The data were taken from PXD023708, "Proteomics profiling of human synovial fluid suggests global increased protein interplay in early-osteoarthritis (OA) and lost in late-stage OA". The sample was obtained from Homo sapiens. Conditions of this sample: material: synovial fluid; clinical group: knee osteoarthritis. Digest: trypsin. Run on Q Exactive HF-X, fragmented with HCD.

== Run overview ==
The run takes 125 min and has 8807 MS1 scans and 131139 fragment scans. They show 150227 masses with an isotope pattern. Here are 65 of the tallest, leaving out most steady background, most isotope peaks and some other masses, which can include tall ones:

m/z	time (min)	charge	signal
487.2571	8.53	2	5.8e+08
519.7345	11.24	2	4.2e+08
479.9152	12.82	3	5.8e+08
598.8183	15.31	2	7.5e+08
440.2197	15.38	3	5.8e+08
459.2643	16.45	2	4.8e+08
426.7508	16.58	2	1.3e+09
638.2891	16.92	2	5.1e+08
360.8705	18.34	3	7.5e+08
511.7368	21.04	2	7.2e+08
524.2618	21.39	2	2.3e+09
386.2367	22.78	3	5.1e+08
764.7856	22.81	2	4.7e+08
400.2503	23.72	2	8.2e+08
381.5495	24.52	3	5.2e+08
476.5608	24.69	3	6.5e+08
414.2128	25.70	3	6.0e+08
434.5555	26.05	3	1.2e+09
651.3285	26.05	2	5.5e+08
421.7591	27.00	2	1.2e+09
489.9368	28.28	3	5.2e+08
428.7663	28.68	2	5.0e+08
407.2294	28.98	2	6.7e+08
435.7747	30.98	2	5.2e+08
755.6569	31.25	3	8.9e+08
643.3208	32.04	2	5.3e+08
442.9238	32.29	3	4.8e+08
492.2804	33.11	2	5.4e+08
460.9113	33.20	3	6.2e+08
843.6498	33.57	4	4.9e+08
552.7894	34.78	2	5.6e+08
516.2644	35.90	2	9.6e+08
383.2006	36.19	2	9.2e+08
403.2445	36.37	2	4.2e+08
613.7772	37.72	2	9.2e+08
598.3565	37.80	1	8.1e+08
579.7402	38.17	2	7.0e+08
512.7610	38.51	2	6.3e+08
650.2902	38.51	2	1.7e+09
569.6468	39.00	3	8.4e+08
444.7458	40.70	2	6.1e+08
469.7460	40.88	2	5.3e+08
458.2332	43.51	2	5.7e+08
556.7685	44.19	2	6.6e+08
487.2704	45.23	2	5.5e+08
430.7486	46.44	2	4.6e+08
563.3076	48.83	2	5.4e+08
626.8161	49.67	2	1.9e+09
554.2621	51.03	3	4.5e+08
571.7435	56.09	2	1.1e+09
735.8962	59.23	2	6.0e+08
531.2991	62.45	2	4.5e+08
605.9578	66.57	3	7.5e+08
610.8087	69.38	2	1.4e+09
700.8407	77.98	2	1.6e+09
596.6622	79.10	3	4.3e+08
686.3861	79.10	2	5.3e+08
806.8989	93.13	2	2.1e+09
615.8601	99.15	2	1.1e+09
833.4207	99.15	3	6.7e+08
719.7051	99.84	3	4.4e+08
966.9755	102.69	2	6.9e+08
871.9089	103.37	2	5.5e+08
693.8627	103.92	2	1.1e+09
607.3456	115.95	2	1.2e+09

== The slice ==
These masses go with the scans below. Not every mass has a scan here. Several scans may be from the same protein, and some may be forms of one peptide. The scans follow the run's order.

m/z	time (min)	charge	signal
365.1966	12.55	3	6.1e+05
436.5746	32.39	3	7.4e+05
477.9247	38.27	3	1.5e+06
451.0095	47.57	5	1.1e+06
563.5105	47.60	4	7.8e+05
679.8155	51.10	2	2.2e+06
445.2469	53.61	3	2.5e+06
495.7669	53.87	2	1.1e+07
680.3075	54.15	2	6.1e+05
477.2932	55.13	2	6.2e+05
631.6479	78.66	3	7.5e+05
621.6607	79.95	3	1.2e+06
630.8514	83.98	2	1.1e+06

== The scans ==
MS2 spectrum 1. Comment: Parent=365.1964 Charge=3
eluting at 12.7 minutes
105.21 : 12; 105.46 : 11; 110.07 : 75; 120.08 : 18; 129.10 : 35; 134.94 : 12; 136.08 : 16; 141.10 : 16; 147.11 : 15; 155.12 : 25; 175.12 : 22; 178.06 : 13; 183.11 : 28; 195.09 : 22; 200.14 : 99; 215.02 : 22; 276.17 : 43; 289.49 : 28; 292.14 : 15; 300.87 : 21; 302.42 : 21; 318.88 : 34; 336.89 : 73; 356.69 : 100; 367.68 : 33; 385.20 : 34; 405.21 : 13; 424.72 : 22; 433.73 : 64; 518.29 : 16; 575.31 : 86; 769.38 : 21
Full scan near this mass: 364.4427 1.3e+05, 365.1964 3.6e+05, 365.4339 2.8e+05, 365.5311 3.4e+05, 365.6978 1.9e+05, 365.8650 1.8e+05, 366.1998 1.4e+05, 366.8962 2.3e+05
Top hit: NLPGHGLETR
Reliability: 99%
Also possible: none found
From: Kallistatin (SERPINA4, P29622)
Assignments:
105.21 : 12 = unassigned; 105.46 : 11 = unassigned; 110.07 : 75 = immonium H; 120.08 : 18 = unassigned; 129.10 : 35 = unassigned; 134.94 : 12 = unassigned; 136.08 : 16 = unassigned; 141.10 : 16 = unassigned; 147.11 : 15 = unassigned; 155.12 : 25 = unassigned; 175.12 : 22 = y1; 178.06 : 13 = unassigned; 183.11 : 28 = unassigned; 195.09 : 22 = internal GH; 200.14 : 99 = a2; 215.02 : 22 = unassigned; 276.17 : 43 = y2; 289.49 : 28 = y8 3+; 292.14 : 15 = internal PGH; 300.87 : 21 = unassigned; 302.42 : 21 = unassigned; 318.88 : 34 = unassigned; 336.89 : 73 = unassigned; 356.69 : 100 = y6 2+; 367.68 : 33 = unassigned; 385.20 : 34 = y7 2+; 405.21 : 13 = y3; 424.72 : 22 = y8-H2O 2+; 433.73 : 64 = y8 2+; 518.29 : 16 = y4; 575.31 : 86 = y5; 769.38 : 21 = y7

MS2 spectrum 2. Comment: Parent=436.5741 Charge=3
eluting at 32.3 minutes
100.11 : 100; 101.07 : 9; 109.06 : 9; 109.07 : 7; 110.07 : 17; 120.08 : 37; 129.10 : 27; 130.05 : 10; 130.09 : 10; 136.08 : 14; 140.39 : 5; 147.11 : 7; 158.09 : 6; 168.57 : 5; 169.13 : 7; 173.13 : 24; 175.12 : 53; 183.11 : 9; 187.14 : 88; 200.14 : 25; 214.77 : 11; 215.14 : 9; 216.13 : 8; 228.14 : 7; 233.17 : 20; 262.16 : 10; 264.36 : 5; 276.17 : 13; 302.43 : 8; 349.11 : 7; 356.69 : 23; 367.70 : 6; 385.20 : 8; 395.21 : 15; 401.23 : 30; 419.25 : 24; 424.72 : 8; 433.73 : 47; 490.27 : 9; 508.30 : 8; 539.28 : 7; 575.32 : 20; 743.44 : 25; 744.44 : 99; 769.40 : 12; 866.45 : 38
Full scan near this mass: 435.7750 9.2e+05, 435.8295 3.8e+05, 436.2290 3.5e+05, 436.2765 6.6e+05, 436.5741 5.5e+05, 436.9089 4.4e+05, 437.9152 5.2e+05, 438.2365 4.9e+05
Against scan 1, this peptide measures about 214.13 Da heavier. Shared peaks include scan 1's y1, y2, y5, y6 2+, y7, y7 2+ and y8 2+.
Top hit: TLNLPGHGLETR
Reliability: 99%
Also possible: none found
From: Kallistatin (SERPINA4, P29622)
Assignments:
100.11 : 100 = unassigned; 101.07 : 9 = unassigned; 109.06 : 9 = unassigned; 109.07 : 7 = unassigned; 110.07 : 17 = immonium H; 120.08 : 37 = unassigned; 129.10 : 27 = unassigned; 130.05 : 10 = unassigned; 130.09 : 10 = unassigned; 136.08 : 14 = unassigned; 140.39 : 5 = unassigned; 147.11 : 7 = unassigned; 158.09 : 6 = y1-NH3; 168.57 : 5 = unassigned; 169.13 : 7 = unassigned; 173.13 : 24 = unassigned; 175.12 : 53 = y1; 183.11 : 9 = unassigned; 187.14 : 88 = a2; 200.14 : 25 = unassigned; 214.77 : 11 = unassigned; 215.14 : 9 = b2; 216.13 : 8 = unassigned; 228.14 : 7 = unassigned; 233.17 : 20 = unassigned; 262.16 : 10 = unassigned; 264.36 : 5 = unassigned; 276.17 : 13 = y2; 302.43 : 8 = unassigned; 349.11 : 7 = unassigned; 356.69 : 23 = y6 2+; 367.70 : 6 = unassigned; 385.20 : 8 = y7 2+; 395.21 : 15 = unassigned; 401.23 : 30 = unassigned; 419.25 : 24 = unassigned; 424.72 : 8 = y8-H2O 2+; 433.73 : 47 = y8 2+; 490.27 : 9 = y9 2+; 508.30 : 8 = unassigned; 539.28 : 7 = unassigned; 575.32 : 20 = y5; 743.44 : 25 = unassigned; 744.44 : 99 = unassigned; 769.40 : 12 = y7; 866.45 : 38 = y8

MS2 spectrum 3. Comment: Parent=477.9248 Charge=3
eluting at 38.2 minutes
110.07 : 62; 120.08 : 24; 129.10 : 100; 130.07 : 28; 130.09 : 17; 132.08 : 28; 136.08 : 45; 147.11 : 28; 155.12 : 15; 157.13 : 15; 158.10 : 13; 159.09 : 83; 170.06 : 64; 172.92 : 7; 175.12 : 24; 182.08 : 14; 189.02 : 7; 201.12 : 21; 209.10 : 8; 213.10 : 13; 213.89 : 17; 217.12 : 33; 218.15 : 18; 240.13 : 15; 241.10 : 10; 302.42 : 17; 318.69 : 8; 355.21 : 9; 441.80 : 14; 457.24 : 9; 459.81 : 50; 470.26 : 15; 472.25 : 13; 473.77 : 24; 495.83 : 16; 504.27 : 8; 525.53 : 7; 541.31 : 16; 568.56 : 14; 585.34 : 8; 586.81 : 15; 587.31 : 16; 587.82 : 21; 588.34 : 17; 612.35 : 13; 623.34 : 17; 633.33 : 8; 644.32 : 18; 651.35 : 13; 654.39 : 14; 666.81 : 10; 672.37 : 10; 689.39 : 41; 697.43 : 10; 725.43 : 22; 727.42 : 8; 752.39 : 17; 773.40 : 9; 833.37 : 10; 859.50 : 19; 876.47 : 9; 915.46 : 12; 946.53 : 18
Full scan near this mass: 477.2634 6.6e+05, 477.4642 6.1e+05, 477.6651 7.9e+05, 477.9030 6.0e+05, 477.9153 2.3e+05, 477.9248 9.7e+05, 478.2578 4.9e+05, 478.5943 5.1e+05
Top hit: WADLSGITK(cam)QQK
Reliability: 70%
Also possible: none found
From: Kallistatin (SERPINA4, P29622), if the peptide is right
Assignments:
110.07 : 62 = unassigned; 120.08 : 24 = unassigned; 129.10 : 100 = y1-H2O; 130.07 : 28 = unassigned; 130.09 : 17 = y1-NH3; 132.08 : 28 = unassigned; 136.08 : 45 = unassigned; 147.11 : 28 = y1; 155.12 : 15 = unassigned; 157.13 : 15 = unassigned; 158.10 : 13 = unassigned; 159.09 : 83 = immonium W; 170.06 : 64 = unassigned; 172.92 : 7 = unassigned; 175.12 : 24 = unassigned; 182.08 : 14 = unassigned; 189.02 : 7 = unassigned; 201.12 : 21 = unassigned; 209.10 : 8 = unassigned; 213.10 : 13 = unassigned; 213.89 : 17 = unassigned; 217.12 : 33 = unassigned; 218.15 : 18 = unassigned; 240.13 : 15 = unassigned; 241.10 : 10 = unassigned; 302.42 : 17 = unassigned; 318.69 : 8 = unassigned; 355.21 : 9 = unassigned; 441.80 : 14 = unassigned; 457.24 : 9 = unassigned; 459.81 : 50 = unassigned; 470.26 : 15 = unassigned; 472.25 : 13 = precursor-NH3 3+; 473.77 : 24 = y8 2+; 495.83 : 16 = unassigned; 504.27 : 8 = unassigned; 525.53 : 7 = unassigned; 541.31 : 16 = unassigned; 568.56 : 14 = unassigned; 585.34 : 8 = unassigned; 586.81 : 15 = unassigned; 587.31 : 16 = unassigned; 587.82 : 21 = y10 2+; 588.34 : 17 = y4; 612.35 : 13 = unassigned; 623.34 : 17 = y11 2+; 633.33 : 8 = unassigned; 644.32 : 18 = unassigned; 651.35 : 13 = unassigned; 654.39 : 14 = unassigned; 666.81 : 10 = unassigned; 672.37 : 10 = y5-NH3; 689.39 : 41 = y5; 697.43 : 10 = unassigned; 725.43 : 22 = unassigned; 727.42 : 8 = unassigned; 752.39 : 17 = unassigned; 773.40 : 9 = unassigned; 833.37 : 10 = unassigned; 859.50 : 19 = y7; 876.47 : 9 = unassigned; 915.46 : 12 = unassigned; 946.53 : 18 = y8

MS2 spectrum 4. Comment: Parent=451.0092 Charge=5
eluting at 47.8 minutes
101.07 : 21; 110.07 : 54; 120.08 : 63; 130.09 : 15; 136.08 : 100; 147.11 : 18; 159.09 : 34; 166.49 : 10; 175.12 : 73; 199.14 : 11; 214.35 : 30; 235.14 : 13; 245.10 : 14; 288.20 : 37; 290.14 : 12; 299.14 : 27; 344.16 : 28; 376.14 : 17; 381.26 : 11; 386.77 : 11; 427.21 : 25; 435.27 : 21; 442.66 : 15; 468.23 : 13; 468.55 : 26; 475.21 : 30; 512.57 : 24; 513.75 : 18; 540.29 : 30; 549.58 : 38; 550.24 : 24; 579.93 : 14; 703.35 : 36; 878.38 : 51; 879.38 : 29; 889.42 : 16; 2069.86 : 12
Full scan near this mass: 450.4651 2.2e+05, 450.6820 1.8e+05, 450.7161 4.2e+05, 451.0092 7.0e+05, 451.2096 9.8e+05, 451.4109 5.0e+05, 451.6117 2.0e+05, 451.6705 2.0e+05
Top hit: VPM(ox)MLQDQEHHWYLHDR
Reliability: 85%
Also possible: VPMM(ox)LQDQEHHWYLHDR (15%)
The doubt is over which residue is modified.
From: Kallistatin (SERPINA4, P29622)
Assignments, taking the likeliest candidate:
101.07 : 21 = immonium Q; 110.07 : 54 = immonium H; 120.08 : 63 = unassigned; 130.09 : 15 = unassigned; 136.08 : 100 = immonium Y; 147.11 : 18 = unassigned; 159.09 : 34 = immonium W; 166.49 : 10 = unassigned; 175.12 : 73 = y1; 199.14 : 11 = unassigned; 214.35 : 30 = unassigned; 235.14 : 13 = unassigned; 245.10 : 14 = internal PM(ox); 288.20 : 37 = unassigned; 290.14 : 12 = y2; 299.14 : 27 = unassigned; 344.16 : 28 = b3; 376.14 : 17 = internal PM(ox)M; 381.26 : 11 = unassigned; 386.77 : 11 = unassigned; 427.21 : 25 = y3; 435.27 : 21 = unassigned; 442.66 : 15 = unassigned; 468.23 : 13 = unassigned; 468.55 : 26 = unassigned; 475.21 : 30 = b4; 512.57 : 24 = y11 3+; 513.75 : 18 = y7 2+; 540.29 : 30 = y4; 549.58 : 38 = unassigned; 550.24 : 24 = unassigned; 579.93 : 14 = unassigned; 703.35 : 36 = y5; 878.38 : 51 = unassigned; 879.38 : 29 = unassigned; 889.42 : 16 = y6; 2069.86 : 12 = unassigned

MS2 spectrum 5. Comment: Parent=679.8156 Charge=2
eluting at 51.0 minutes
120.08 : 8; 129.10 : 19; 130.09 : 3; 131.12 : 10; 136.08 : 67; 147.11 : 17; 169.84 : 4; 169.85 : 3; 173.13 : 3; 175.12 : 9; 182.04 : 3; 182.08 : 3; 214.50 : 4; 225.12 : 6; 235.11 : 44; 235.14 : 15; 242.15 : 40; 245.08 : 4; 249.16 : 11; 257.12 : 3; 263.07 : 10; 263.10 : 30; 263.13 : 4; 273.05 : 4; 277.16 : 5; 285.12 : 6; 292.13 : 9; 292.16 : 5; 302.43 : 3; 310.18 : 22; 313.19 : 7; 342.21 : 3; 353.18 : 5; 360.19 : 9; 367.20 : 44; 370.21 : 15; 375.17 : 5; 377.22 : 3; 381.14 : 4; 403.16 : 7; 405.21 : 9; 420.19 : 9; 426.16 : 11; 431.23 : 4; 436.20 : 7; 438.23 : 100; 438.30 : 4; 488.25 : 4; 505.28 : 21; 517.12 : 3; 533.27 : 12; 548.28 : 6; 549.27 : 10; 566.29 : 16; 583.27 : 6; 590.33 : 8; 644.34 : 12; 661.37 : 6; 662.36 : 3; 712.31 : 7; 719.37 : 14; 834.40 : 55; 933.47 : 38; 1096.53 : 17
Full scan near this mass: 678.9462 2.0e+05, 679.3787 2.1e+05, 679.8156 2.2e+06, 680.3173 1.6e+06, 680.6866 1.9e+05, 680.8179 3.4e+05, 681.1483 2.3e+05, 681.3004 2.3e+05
Top hit: DFYVDENTTVR
Reliability: 99%
Also possible: none found
From: Kallistatin (SERPINA4, P29622)
Assignments:
120.08 : 8 = immonium F; 129.10 : 19 = unassigned; 130.09 : 3 = unassigned; 131.12 : 10 = unassigned; 136.08 : 67 = immonium Y; 147.11 : 17 = unassigned; 169.84 : 4 = unassigned; 169.85 : 3 = unassigned; 173.13 : 3 = unassigned; 175.12 : 9 = y1; 182.04 : 3 = unassigned; 182.08 : 3 = unassigned; 214.50 : 4 = unassigned; 225.12 : 6 = unassigned; 235.11 : 44 = a2; 235.14 : 15 = unassigned; 242.15 : 40 = unassigned; 245.08 : 4 = unassigned; 249.16 : 11 = unassigned; 257.12 : 3 = unassigned; 263.07 : 10 = unassigned; 263.10 : 30 = b2; 263.13 : 4 = unassigned; 273.05 : 4 = unassigned; 277.16 : 5 = unassigned; 285.12 : 6 = unassigned; 292.13 : 9 = unassigned; 292.16 : 5 = unassigned; 302.43 : 3 = unassigned; 310.18 : 22 = unassigned; 313.19 : 7 = unassigned; 342.21 : 3 = unassigned; 353.18 : 5 = unassigned; 360.19 : 9 = y6 2+; 367.20 : 44 = unassigned; 370.21 : 15 = unassigned; 375.17 : 5 = unassigned; 377.22 : 3 = unassigned; 381.14 : 4 = unassigned; 403.16 : 7 = unassigned; 405.21 : 9 = unassigned; 420.19 : 9 = unassigned; 426.16 : 11 = b3; 431.23 : 4 = unassigned; 436.20 : 7 = unassigned; 438.23 : 100 = unassigned; 438.30 : 4 = unassigned; 488.25 : 4 = unassigned; 505.28 : 21 = unassigned; 517.12 : 3 = unassigned; 533.27 : 12 = unassigned; 548.28 : 6 = unassigned; 549.27 : 10 = unassigned; 566.29 : 16 = unassigned; 583.27 : 6 = unassigned; 590.33 : 8 = y5; 644.34 : 12 = unassigned; 661.37 : 6 = unassigned; 662.36 : 3 = unassigned; 712.31 : 7 = unassigned; 719.37 : 14 = y6; 834.40 : 55 = y7; 933.47 : 38 = y8; 1096.53 : 17 = y9

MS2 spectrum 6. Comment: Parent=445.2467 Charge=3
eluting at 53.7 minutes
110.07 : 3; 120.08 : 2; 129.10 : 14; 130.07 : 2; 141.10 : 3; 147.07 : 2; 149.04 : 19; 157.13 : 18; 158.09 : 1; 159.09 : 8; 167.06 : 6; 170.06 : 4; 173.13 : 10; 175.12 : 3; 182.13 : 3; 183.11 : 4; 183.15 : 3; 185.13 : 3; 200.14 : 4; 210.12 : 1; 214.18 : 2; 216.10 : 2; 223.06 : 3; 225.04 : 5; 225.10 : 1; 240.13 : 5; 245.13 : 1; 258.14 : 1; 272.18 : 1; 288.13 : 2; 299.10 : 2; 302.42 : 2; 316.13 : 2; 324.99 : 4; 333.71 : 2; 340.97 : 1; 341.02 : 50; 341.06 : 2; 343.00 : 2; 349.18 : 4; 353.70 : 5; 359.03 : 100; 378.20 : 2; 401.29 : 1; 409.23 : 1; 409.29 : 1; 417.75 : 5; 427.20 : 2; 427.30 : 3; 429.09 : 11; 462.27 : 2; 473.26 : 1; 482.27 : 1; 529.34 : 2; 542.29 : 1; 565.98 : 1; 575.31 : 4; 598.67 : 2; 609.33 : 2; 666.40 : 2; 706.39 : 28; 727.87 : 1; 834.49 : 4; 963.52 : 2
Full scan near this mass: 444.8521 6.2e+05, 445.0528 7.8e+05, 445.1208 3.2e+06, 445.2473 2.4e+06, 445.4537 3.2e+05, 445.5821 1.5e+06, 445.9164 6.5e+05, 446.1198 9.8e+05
Top hit: ALWEKPFISSR
Reliability: 99%
Also possible: none found
From: Kallistatin (SERPINA4, P29622)
Assignments:
110.07 : 3 = unassigned; 120.08 : 2 = immonium F; 129.10 : 14 = unassigned; 130.07 : 2 = unassigned; 141.10 : 3 = unassigned; 147.07 : 2 = unassigned; 149.04 : 19 = unassigned; 157.13 : 18 = a2; 158.09 : 1 = y1-NH3; 159.09 : 8 = immonium W; 167.06 : 6 = unassigned; 170.06 : 4 = unassigned; 173.13 : 10 = unassigned; 175.12 : 3 = y1; 182.13 : 3 = unassigned; 183.11 : 4 = unassigned; 183.15 : 3 = unassigned; 185.13 : 3 = b2; 200.14 : 4 = unassigned; 210.12 : 1 = unassigned; 214.18 : 2 = unassigned; 216.10 : 2 = unassigned; 223.06 : 3 = unassigned; 225.04 : 5 = unassigned; 225.10 : 1 = unassigned; 240.13 : 5 = unassigned; 245.13 : 1 = y2-NH3; 258.14 : 1 = unassigned; 272.18 : 1 = unassigned; 288.13 : 2 = unassigned; 299.10 : 2 = unassigned; 302.42 : 2 = unassigned; 316.13 : 2 = unassigned; 324.99 : 4 = unassigned; 333.71 : 2 = unassigned; 340.97 : 1 = unassigned; 341.02 : 50 = unassigned; 341.06 : 2 = unassigned; 343.00 : 2 = unassigned; 349.18 : 4 = y3; 353.70 : 5 = y6 2+; 359.03 : 100 = unassigned; 378.20 : 2 = unassigned; 401.29 : 1 = unassigned; 409.23 : 1 = y7-NH3 2+; 409.29 : 1 = unassigned; 417.75 : 5 = y7 2+; 427.20 : 2 = unassigned; 427.30 : 3 = unassigned; 429.09 : 11 = unassigned; 462.27 : 2 = y4; 473.26 : 1 = y8-H2O 2+; 482.27 : 1 = y8 2+; 529.34 : 2 = unassigned; 542.29 : 1 = unassigned; 565.98 : 1 = unassigned; 575.31 : 4 = y9 2+; 598.67 : 2 = unassigned; 609.33 : 2 = y5; 666.40 : 2 = unassigned; 706.39 : 28 = y6; 727.87 : 1 = unassigned; 834.49 : 4 = y7; 963.52 : 2 = y8

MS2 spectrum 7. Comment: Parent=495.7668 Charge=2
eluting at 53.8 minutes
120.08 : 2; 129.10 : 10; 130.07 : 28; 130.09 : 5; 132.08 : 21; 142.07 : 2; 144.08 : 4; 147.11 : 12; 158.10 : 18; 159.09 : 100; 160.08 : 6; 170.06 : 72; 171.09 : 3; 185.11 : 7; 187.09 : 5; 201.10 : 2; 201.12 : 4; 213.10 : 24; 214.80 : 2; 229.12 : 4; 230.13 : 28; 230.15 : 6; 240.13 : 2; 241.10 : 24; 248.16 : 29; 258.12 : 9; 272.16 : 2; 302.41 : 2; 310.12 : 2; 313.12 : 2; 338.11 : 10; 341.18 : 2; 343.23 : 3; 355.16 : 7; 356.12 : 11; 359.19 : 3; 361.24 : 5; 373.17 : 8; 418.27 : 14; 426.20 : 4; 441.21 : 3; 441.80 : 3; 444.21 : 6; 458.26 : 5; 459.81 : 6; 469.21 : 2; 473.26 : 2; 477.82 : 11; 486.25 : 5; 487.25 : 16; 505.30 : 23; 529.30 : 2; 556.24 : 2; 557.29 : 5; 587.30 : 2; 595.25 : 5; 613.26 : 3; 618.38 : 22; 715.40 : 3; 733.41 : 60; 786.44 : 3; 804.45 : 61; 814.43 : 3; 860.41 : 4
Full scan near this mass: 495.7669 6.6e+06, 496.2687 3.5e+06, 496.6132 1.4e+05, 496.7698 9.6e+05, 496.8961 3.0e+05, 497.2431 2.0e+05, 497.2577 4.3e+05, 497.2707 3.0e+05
Top hit: WADLSGITK
Reliability: 99%
Also possible: none found
From: Kallistatin (SERPINA4, P29622)
Assignments:
120.08 : 2 = unassigned; 129.10 : 10 = y1-H2O; 130.07 : 28 = unassigned; 130.09 : 5 = y1-NH3; 132.08 : 21 = unassigned; 142.07 : 2 = unassigned; 144.08 : 4 = unassigned; 147.11 : 12 = y1; 158.10 : 18 = unassigned; 159.09 : 100 = immonium W; 160.08 : 6 = unassigned; 170.06 : 72 = unassigned; 171.09 : 3 = unassigned; 185.11 : 7 = unassigned; 187.09 : 5 = unassigned; 201.10 : 2 = unassigned; 201.12 : 4 = y4-NH3 2+; 213.10 : 24 = unassigned; 214.80 : 2 = unassigned; 229.12 : 4 = internal DL; 230.13 : 28 = a2; 230.15 : 6 = y2-H2O; 240.13 : 2 = unassigned; 241.10 : 24 = unassigned; 248.16 : 29 = y2; 258.12 : 9 = b2; 272.16 : 2 = internal GIT; 302.41 : 2 = unassigned; 310.12 : 2 = unassigned; 313.12 : 2 = unassigned; 338.11 : 10 = unassigned; 341.18 : 2 = unassigned; 343.23 : 3 = y3-H2O; 355.16 : 7 = unassigned; 356.12 : 11 = unassigned; 359.19 : 3 = internal SGIT; 361.24 : 5 = y3; 373.17 : 8 = internal DLSG; 418.27 : 14 = y4; 426.20 : 4 = unassigned; 441.21 : 3 = unassigned; 441.80 : 3 = unassigned; 444.21 : 6 = unassigned; 458.26 : 5 = unassigned; 459.81 : 6 = unassigned; 469.21 : 2 = unassigned; 473.26 : 2 = unassigned; 477.82 : 11 = unassigned; 486.25 : 5 = unassigned; 487.25 : 16 = precursor-NH3 2+; 505.30 : 23 = y5; 529.30 : 2 = unassigned; 556.24 : 2 = unassigned; 557.29 : 5 = unassigned; 587.30 : 2 = unassigned; 595.25 : 5 = unassigned; 613.26 : 3 = unassigned; 618.38 : 22 = y6; 715.40 : 3 = y7-H2O; 733.41 : 60 = y7; 786.44 : 3 = y8-H2O; 804.45 : 61 = y8; 814.43 : 3 = unassigned; 860.41 : 4 = unassigned

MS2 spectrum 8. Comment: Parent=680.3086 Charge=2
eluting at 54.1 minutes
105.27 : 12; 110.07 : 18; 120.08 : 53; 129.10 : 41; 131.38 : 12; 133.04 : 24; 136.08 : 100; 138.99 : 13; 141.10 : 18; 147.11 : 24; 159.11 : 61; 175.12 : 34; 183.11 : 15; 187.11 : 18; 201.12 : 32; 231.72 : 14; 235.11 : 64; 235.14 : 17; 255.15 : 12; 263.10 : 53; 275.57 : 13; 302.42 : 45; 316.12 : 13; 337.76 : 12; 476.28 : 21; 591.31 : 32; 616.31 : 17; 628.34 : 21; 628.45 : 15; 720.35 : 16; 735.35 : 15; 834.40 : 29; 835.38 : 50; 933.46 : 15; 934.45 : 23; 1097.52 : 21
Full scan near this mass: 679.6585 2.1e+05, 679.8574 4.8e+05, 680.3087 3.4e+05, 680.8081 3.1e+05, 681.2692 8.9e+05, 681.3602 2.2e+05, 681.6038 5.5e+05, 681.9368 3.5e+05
Against scan 5, this peptide measures about 0.99 Da heavier. Recurring here: that scan's b2 and y1. Moved by the same mass: that scan's y5 to 591.31, y6 to 720.35, y7 to 835.38, y8 to 934.45, y9 to 1097.52.
Top hit: DFYVDEN(deam)TTVR
Reliability: 99%
Also possible: none found
From: Kallistatin (SERPINA4, P29622)
Assignments:
105.27 : 12 = unassigned; 110.07 : 18 = unassigned; 120.08 : 53 = immonium F; 129.10 : 41 = unassigned; 131.38 : 12 = unassigned; 133.04 : 24 = unassigned; 136.08 : 100 = immonium Y; 138.99 : 13 = unassigned; 141.10 : 18 = unassigned; 147.11 : 24 = unassigned; 159.11 : 61 = unassigned; 175.12 : 34 = y1; 183.11 : 15 = internal TV-H2O; 187.11 : 18 = unassigned; 201.12 : 32 = internal TV; 231.72 : 14 = unassigned; 235.11 : 64 = a2; 235.14 : 17 = unassigned; 255.15 : 12 = unassigned; 263.10 : 53 = b2; 275.57 : 13 = unassigned; 302.42 : 45 = unassigned; 316.12 : 13 = unassigned; 337.76 : 12 = unassigned; 476.28 : 21 = y4; 591.31 : 32 = y5; 616.31 : 17 = unassigned; 628.34 : 21 = unassigned; 628.45 : 15 = unassigned; 720.35 : 16 = y6; 735.35 : 15 = unassigned; 834.40 : 29 = unassigned; 835.38 : 50 = y7; 933.46 : 15 = unassigned; 934.45 : 23 = y8; 1097.52 : 21 = y9

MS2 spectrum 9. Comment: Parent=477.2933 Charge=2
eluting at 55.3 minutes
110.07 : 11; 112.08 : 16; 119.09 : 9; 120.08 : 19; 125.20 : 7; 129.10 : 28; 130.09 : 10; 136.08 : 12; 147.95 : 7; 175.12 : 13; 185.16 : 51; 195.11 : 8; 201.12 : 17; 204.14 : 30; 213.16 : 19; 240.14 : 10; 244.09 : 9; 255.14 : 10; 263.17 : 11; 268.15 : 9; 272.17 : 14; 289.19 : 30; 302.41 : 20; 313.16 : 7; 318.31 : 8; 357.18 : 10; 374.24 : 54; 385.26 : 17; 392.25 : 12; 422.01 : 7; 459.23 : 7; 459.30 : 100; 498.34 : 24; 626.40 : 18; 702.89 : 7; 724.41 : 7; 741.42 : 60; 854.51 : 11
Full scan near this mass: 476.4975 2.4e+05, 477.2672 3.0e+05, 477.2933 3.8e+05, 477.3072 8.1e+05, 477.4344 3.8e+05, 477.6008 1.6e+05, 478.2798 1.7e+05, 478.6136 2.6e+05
Top hit: VLDQILPR
Reliability: 99%
Also possible: none found
From: Kallistatin (SERPINA4, P29622)
Assignments:
110.07 : 11 = unassigned; 112.08 : 16 = unassigned; 119.09 : 9 = unassigned; 120.08 : 19 = unassigned; 125.20 : 7 = unassigned; 129.10 : 28 = unassigned; 130.09 : 10 = unassigned; 136.08 : 12 = unassigned; 147.95 : 7 = unassigned; 175.12 : 13 = y1; 185.16 : 51 = a2; 195.11 : 8 = unassigned; 201.12 : 17 = unassigned; 204.14 : 30 = unassigned; 213.16 : 19 = b2; 240.14 : 10 = unassigned; 244.09 : 9 = unassigned; 255.14 : 10 = y2-NH3; 263.17 : 11 = unassigned; 268.15 : 9 = unassigned; 272.17 : 14 = y2; 289.19 : 30 = unassigned; 302.41 : 20 = unassigned; 313.16 : 7 = unassigned; 318.31 : 8 = unassigned; 357.18 : 10 = internal LDQ; 374.24 : 54 = unassigned; 385.26 : 17 = y3; 392.25 : 12 = unassigned; 422.01 : 7 = unassigned; 459.23 : 7 = unassigned; 459.30 : 100 = unassigned; 498.34 : 24 = y4; 626.40 : 18 = y5; 702.89 : 7 = unassigned; 724.41 : 7 = y6-NH3; 741.42 : 60 = y6; 854.51 : 11 = y7

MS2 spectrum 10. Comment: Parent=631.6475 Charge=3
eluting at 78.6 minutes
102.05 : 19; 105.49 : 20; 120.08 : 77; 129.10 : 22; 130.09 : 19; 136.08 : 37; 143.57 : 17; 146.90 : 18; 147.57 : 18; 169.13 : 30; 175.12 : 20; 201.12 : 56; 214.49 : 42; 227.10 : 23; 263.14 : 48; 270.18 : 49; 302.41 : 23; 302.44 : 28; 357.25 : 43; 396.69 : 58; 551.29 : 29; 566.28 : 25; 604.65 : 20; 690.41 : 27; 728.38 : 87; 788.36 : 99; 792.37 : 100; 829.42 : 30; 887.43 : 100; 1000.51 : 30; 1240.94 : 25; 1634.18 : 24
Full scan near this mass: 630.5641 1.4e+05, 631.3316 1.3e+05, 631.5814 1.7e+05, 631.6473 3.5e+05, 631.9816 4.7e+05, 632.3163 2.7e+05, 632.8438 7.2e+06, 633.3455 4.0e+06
Top hit: MREIEEVLTPEMLM(ox)R
Reliability: 50%
Also possible: MREIEEVLTPEM(ox)LMR (40%)
The doubt is over which residue is modified.
From: Kallistatin (SERPINA4, P29622)
Assignments, taking the likeliest candidate:
102.05 : 19 = immonium E; 105.49 : 20 = unassigned; 120.08 : 77 = unassigned; 129.10 : 22 = unassigned; 130.09 : 19 = unassigned; 136.08 : 37 = unassigned; 143.57 : 17 = unassigned; 146.90 : 18 = unassigned; 147.57 : 18 = unassigned; 169.13 : 30 = unassigned; 175.12 : 20 = y1; 201.12 : 56 = unassigned; 214.49 : 42 = unassigned; 227.10 : 23 = unassigned; 263.14 : 48 = unassigned; 270.18 : 49 = unassigned; 302.41 : 23 = unassigned; 302.44 : 28 = unassigned; 357.25 : 43 = unassigned; 396.69 : 58 = y6 2+; 551.29 : 29 = b9 2+; 566.28 : 25 = y4; 604.65 : 20 = unassigned; 690.41 : 27 = unassigned; 728.38 : 87 = unassigned; 788.36 : 99 = b6; 792.37 : 100 = y6; 829.42 : 30 = y7-CH4SO; 887.43 : 100 = b7; 1000.51 : 30 = b8; 1240.94 : 25 = unassigned; 1634.18 : 24 = unassigned

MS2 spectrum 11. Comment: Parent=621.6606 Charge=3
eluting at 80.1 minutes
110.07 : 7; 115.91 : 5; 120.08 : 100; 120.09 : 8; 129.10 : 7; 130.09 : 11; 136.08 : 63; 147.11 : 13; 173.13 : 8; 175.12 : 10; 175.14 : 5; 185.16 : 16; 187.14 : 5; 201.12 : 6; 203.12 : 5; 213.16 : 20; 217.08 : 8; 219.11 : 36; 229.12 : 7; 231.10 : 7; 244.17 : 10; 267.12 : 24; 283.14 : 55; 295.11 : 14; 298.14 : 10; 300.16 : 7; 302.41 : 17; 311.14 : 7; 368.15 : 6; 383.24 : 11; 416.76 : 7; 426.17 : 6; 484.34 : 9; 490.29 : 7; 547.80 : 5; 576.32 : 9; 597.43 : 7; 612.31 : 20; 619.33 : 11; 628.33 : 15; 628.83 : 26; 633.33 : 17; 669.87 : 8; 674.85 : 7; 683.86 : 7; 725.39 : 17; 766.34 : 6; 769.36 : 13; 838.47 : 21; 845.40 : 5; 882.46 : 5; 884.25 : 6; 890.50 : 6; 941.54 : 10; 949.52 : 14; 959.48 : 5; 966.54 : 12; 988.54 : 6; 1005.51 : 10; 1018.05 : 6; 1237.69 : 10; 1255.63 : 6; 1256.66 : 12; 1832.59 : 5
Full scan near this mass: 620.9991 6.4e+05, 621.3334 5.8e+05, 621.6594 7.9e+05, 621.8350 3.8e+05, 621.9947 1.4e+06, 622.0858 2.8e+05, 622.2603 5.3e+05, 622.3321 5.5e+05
Top hit: FYDTVGTIQLINDHVK
Reliability: 98%
Also possible: none found
From: Kallistatin (SERPINA4, P29622)
Assignments:
110.07 : 7 = immonium H; 115.91 : 5 = unassigned; 120.08 : 100 = immonium F; 120.09 : 8 = unassigned; 129.10 : 7 = y1-H2O; 130.09 : 11 = y1-NH3; 136.08 : 63 = immonium Y; 147.11 : 13 = y1; 173.13 : 8 = internal TV-CO; 175.12 : 10 = unassigned; 175.14 : 5 = unassigned; 185.16 : 16 = unassigned; 187.14 : 5 = unassigned; 201.12 : 6 = internal TV; 203.12 : 5 = unassigned; 213.16 : 20 = unassigned; 217.08 : 8 = internal DT; 219.11 : 36 = unassigned; 229.12 : 7 = unassigned; 231.10 : 7 = unassigned; 244.17 : 10 = unassigned; 267.12 : 24 = unassigned; 283.14 : 55 = a2; 295.11 : 14 = unassigned; 298.14 : 10 = unassigned; 300.16 : 7 = unassigned; 302.41 : 17 = unassigned; 311.14 : 7 = b2; 368.15 : 6 = unassigned; 383.24 : 11 = y3; 416.76 : 7 = unassigned; 426.17 : 6 = unassigned; 484.34 : 9 = unassigned; 490.29 : 7 = unassigned; 547.80 : 5 = unassigned; 576.32 : 9 = unassigned; 597.43 : 7 = unassigned; 612.31 : 20 = y5; 619.33 : 11 = unassigned; 628.33 : 15 = unassigned; 628.83 : 26 = unassigned; 633.33 : 17 = unassigned; 669.87 : 8 = unassigned; 674.85 : 7 = unassigned; 683.86 : 7 = unassigned; 725.39 : 17 = y6; 766.34 : 6 = b7-H2O; 769.36 : 13 = unassigned; 838.47 : 21 = y7; 845.40 : 5 = unassigned; 882.46 : 5 = unassigned; 884.25 : 6 = unassigned; 890.50 : 6 = unassigned; 941.54 : 10 = unassigned; 949.52 : 14 = y8-NH3; 959.48 : 5 = unassigned; 966.54 : 12 = y8; 988.54 : 6 = unassigned; 1005.51 : 10 = unassigned; 1018.05 : 6 = unassigned; 1237.69 : 10 = y11; 1255.63 : 6 = unassigned; 1256.66 : 12 = unassigned; 1832.59 : 5 = unassigned

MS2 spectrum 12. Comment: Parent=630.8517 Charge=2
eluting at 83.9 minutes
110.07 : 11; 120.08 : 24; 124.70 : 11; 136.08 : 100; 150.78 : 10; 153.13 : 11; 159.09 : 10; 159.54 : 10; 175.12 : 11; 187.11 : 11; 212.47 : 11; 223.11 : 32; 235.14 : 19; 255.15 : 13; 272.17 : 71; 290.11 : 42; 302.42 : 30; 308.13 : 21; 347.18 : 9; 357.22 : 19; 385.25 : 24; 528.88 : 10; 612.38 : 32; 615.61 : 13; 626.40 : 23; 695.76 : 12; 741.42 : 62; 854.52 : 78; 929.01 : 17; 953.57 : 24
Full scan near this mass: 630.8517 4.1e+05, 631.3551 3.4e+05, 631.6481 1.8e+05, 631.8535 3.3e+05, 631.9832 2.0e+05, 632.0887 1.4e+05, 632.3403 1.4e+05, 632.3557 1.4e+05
Relative to scan 9, the neutral mass is about 307.12 Da heavier. Recurring here: scan 9's y1, y2, y3, y5, y6 and y7.
Top hit: GSYVLDQILPR
Reliability: 99%
Also possible: none found
From: Kallistatin (SERPINA4, P29622)
Assignments:
110.07 : 11 = unassigned; 120.08 : 24 = unassigned; 124.70 : 11 = unassigned; 136.08 : 100 = immonium Y; 150.78 : 10 = unassigned; 153.13 : 11 = unassigned; 159.09 : 10 = unassigned; 159.54 : 10 = unassigned; 175.12 : 11 = y1; 187.11 : 11 = unassigned; 212.47 : 11 = unassigned; 223.11 : 32 = unassigned; 235.14 : 19 = unassigned; 255.15 : 13 = y2-NH3; 272.17 : 71 = y2; 290.11 : 42 = b3-H2O; 302.42 : 30 = unassigned; 308.13 : 21 = b3; 347.18 : 9 = unassigned; 357.22 : 19 = unassigned; 385.25 : 24 = y3; 528.88 : 10 = unassigned; 612.38 : 32 = unassigned; 615.61 : 13 = unassigned; 626.40 : 23 = y5; 695.76 : 12 = unassigned; 741.42 : 62 = y6; 854.52 : 78 = y7; 929.01 : 17 = unassigned; 953.57 : 24 = y8

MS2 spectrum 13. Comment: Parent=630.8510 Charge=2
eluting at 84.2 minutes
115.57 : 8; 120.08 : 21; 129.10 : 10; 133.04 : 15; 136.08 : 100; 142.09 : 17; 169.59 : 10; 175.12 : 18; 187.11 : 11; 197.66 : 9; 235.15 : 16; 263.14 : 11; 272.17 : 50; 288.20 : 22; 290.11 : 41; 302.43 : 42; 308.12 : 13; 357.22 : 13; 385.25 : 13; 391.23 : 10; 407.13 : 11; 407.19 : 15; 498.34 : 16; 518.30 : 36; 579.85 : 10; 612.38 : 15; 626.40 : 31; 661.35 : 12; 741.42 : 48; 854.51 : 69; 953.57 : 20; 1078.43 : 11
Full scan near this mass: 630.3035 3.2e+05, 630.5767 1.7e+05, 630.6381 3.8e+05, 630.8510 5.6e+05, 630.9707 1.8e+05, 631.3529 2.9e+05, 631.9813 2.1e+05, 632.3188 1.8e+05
Same precursor as scan 12 and at about the same time. Recurring here: scan 12's b3, y1, y2, y3, y5, y6, y7 and y8.
Top hit: GSYVLDQILPR
Reliability: 99%
Also possible: none found
From: Kallistatin (SERPINA4, P29622)
Assignments:
115.57 : 8 = unassigned; 120.08 : 21 = unassigned; 129.10 : 10 = unassigned; 133.04 : 15 = unassigned; 136.08 : 100 = immonium Y; 142.09 : 17 = unassigned; 169.59 : 10 = unassigned; 175.12 : 18 = y1; 187.11 : 11 = unassigned; 197.66 : 9 = unassigned; 235.15 : 16 = unassigned; 263.14 : 11 = internal YV; 272.17 : 50 = y2; 288.20 : 22 = unassigned; 290.11 : 41 = b3-H2O; 302.43 : 42 = unassigned; 308.12 : 13 = b3; 357.22 : 13 = unassigned; 385.25 : 13 = y3; 391.23 : 10 = unassigned; 407.13 : 11 = unassigned; 407.19 : 15 = b4; 498.34 : 16 = y4; 518.30 : 36 = unassigned; 579.85 : 10 = unassigned; 612.38 : 15 = unassigned; 626.40 : 31 = y5; 661.35 : 12 = unassigned; 741.42 : 48 = y6; 854.51 : 69 = y7; 953.57 : 20 = y8; 1078.43 : 11 = unassigned

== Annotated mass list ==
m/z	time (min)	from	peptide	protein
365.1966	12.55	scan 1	NLPGHGLETR	SERPINA4
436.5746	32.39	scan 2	TLNLPGHGLETR	SERPINA4
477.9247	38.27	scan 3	WADLSGITK(cam)QQK (uncertain)	SERPINA4, if the peptide is right
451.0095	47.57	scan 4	VPM(ox)MLQDQEHHWYLHDR (site uncertain)	SERPINA4
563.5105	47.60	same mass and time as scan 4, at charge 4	VPM(ox)MLQDQEHHWYLHDR (site uncertain)	SERPINA4
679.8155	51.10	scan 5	DFYVDENTTVR	SERPINA4
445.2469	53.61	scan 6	ALWEKPFISSR	SERPINA4
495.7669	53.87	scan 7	WADLSGITK	SERPINA4
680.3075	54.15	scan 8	DFYVDEN(deam)TTVR	SERPINA4
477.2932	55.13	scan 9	VLDQILPR	SERPINA4
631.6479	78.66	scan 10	MREIEEVLTPEMLM(ox)R (site uncertain)	SERPINA4
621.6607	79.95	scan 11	FYDTVGTIQLINDHVK	SERPINA4
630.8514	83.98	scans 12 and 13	GSYVLDQILPR	SERPINA4

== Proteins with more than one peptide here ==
- Scans 1, 2, 4, 5, 6, 7, 8, 9, 10, 11, 12 and 13: 10 peptides of Kallistatin (SERPINA4, P29622). These scans cover residues 127-138, 172-187, 217-227, 232-259, 286-300, 325-335 and 345-353 of its 427 residues. Scan 3 may belong here too.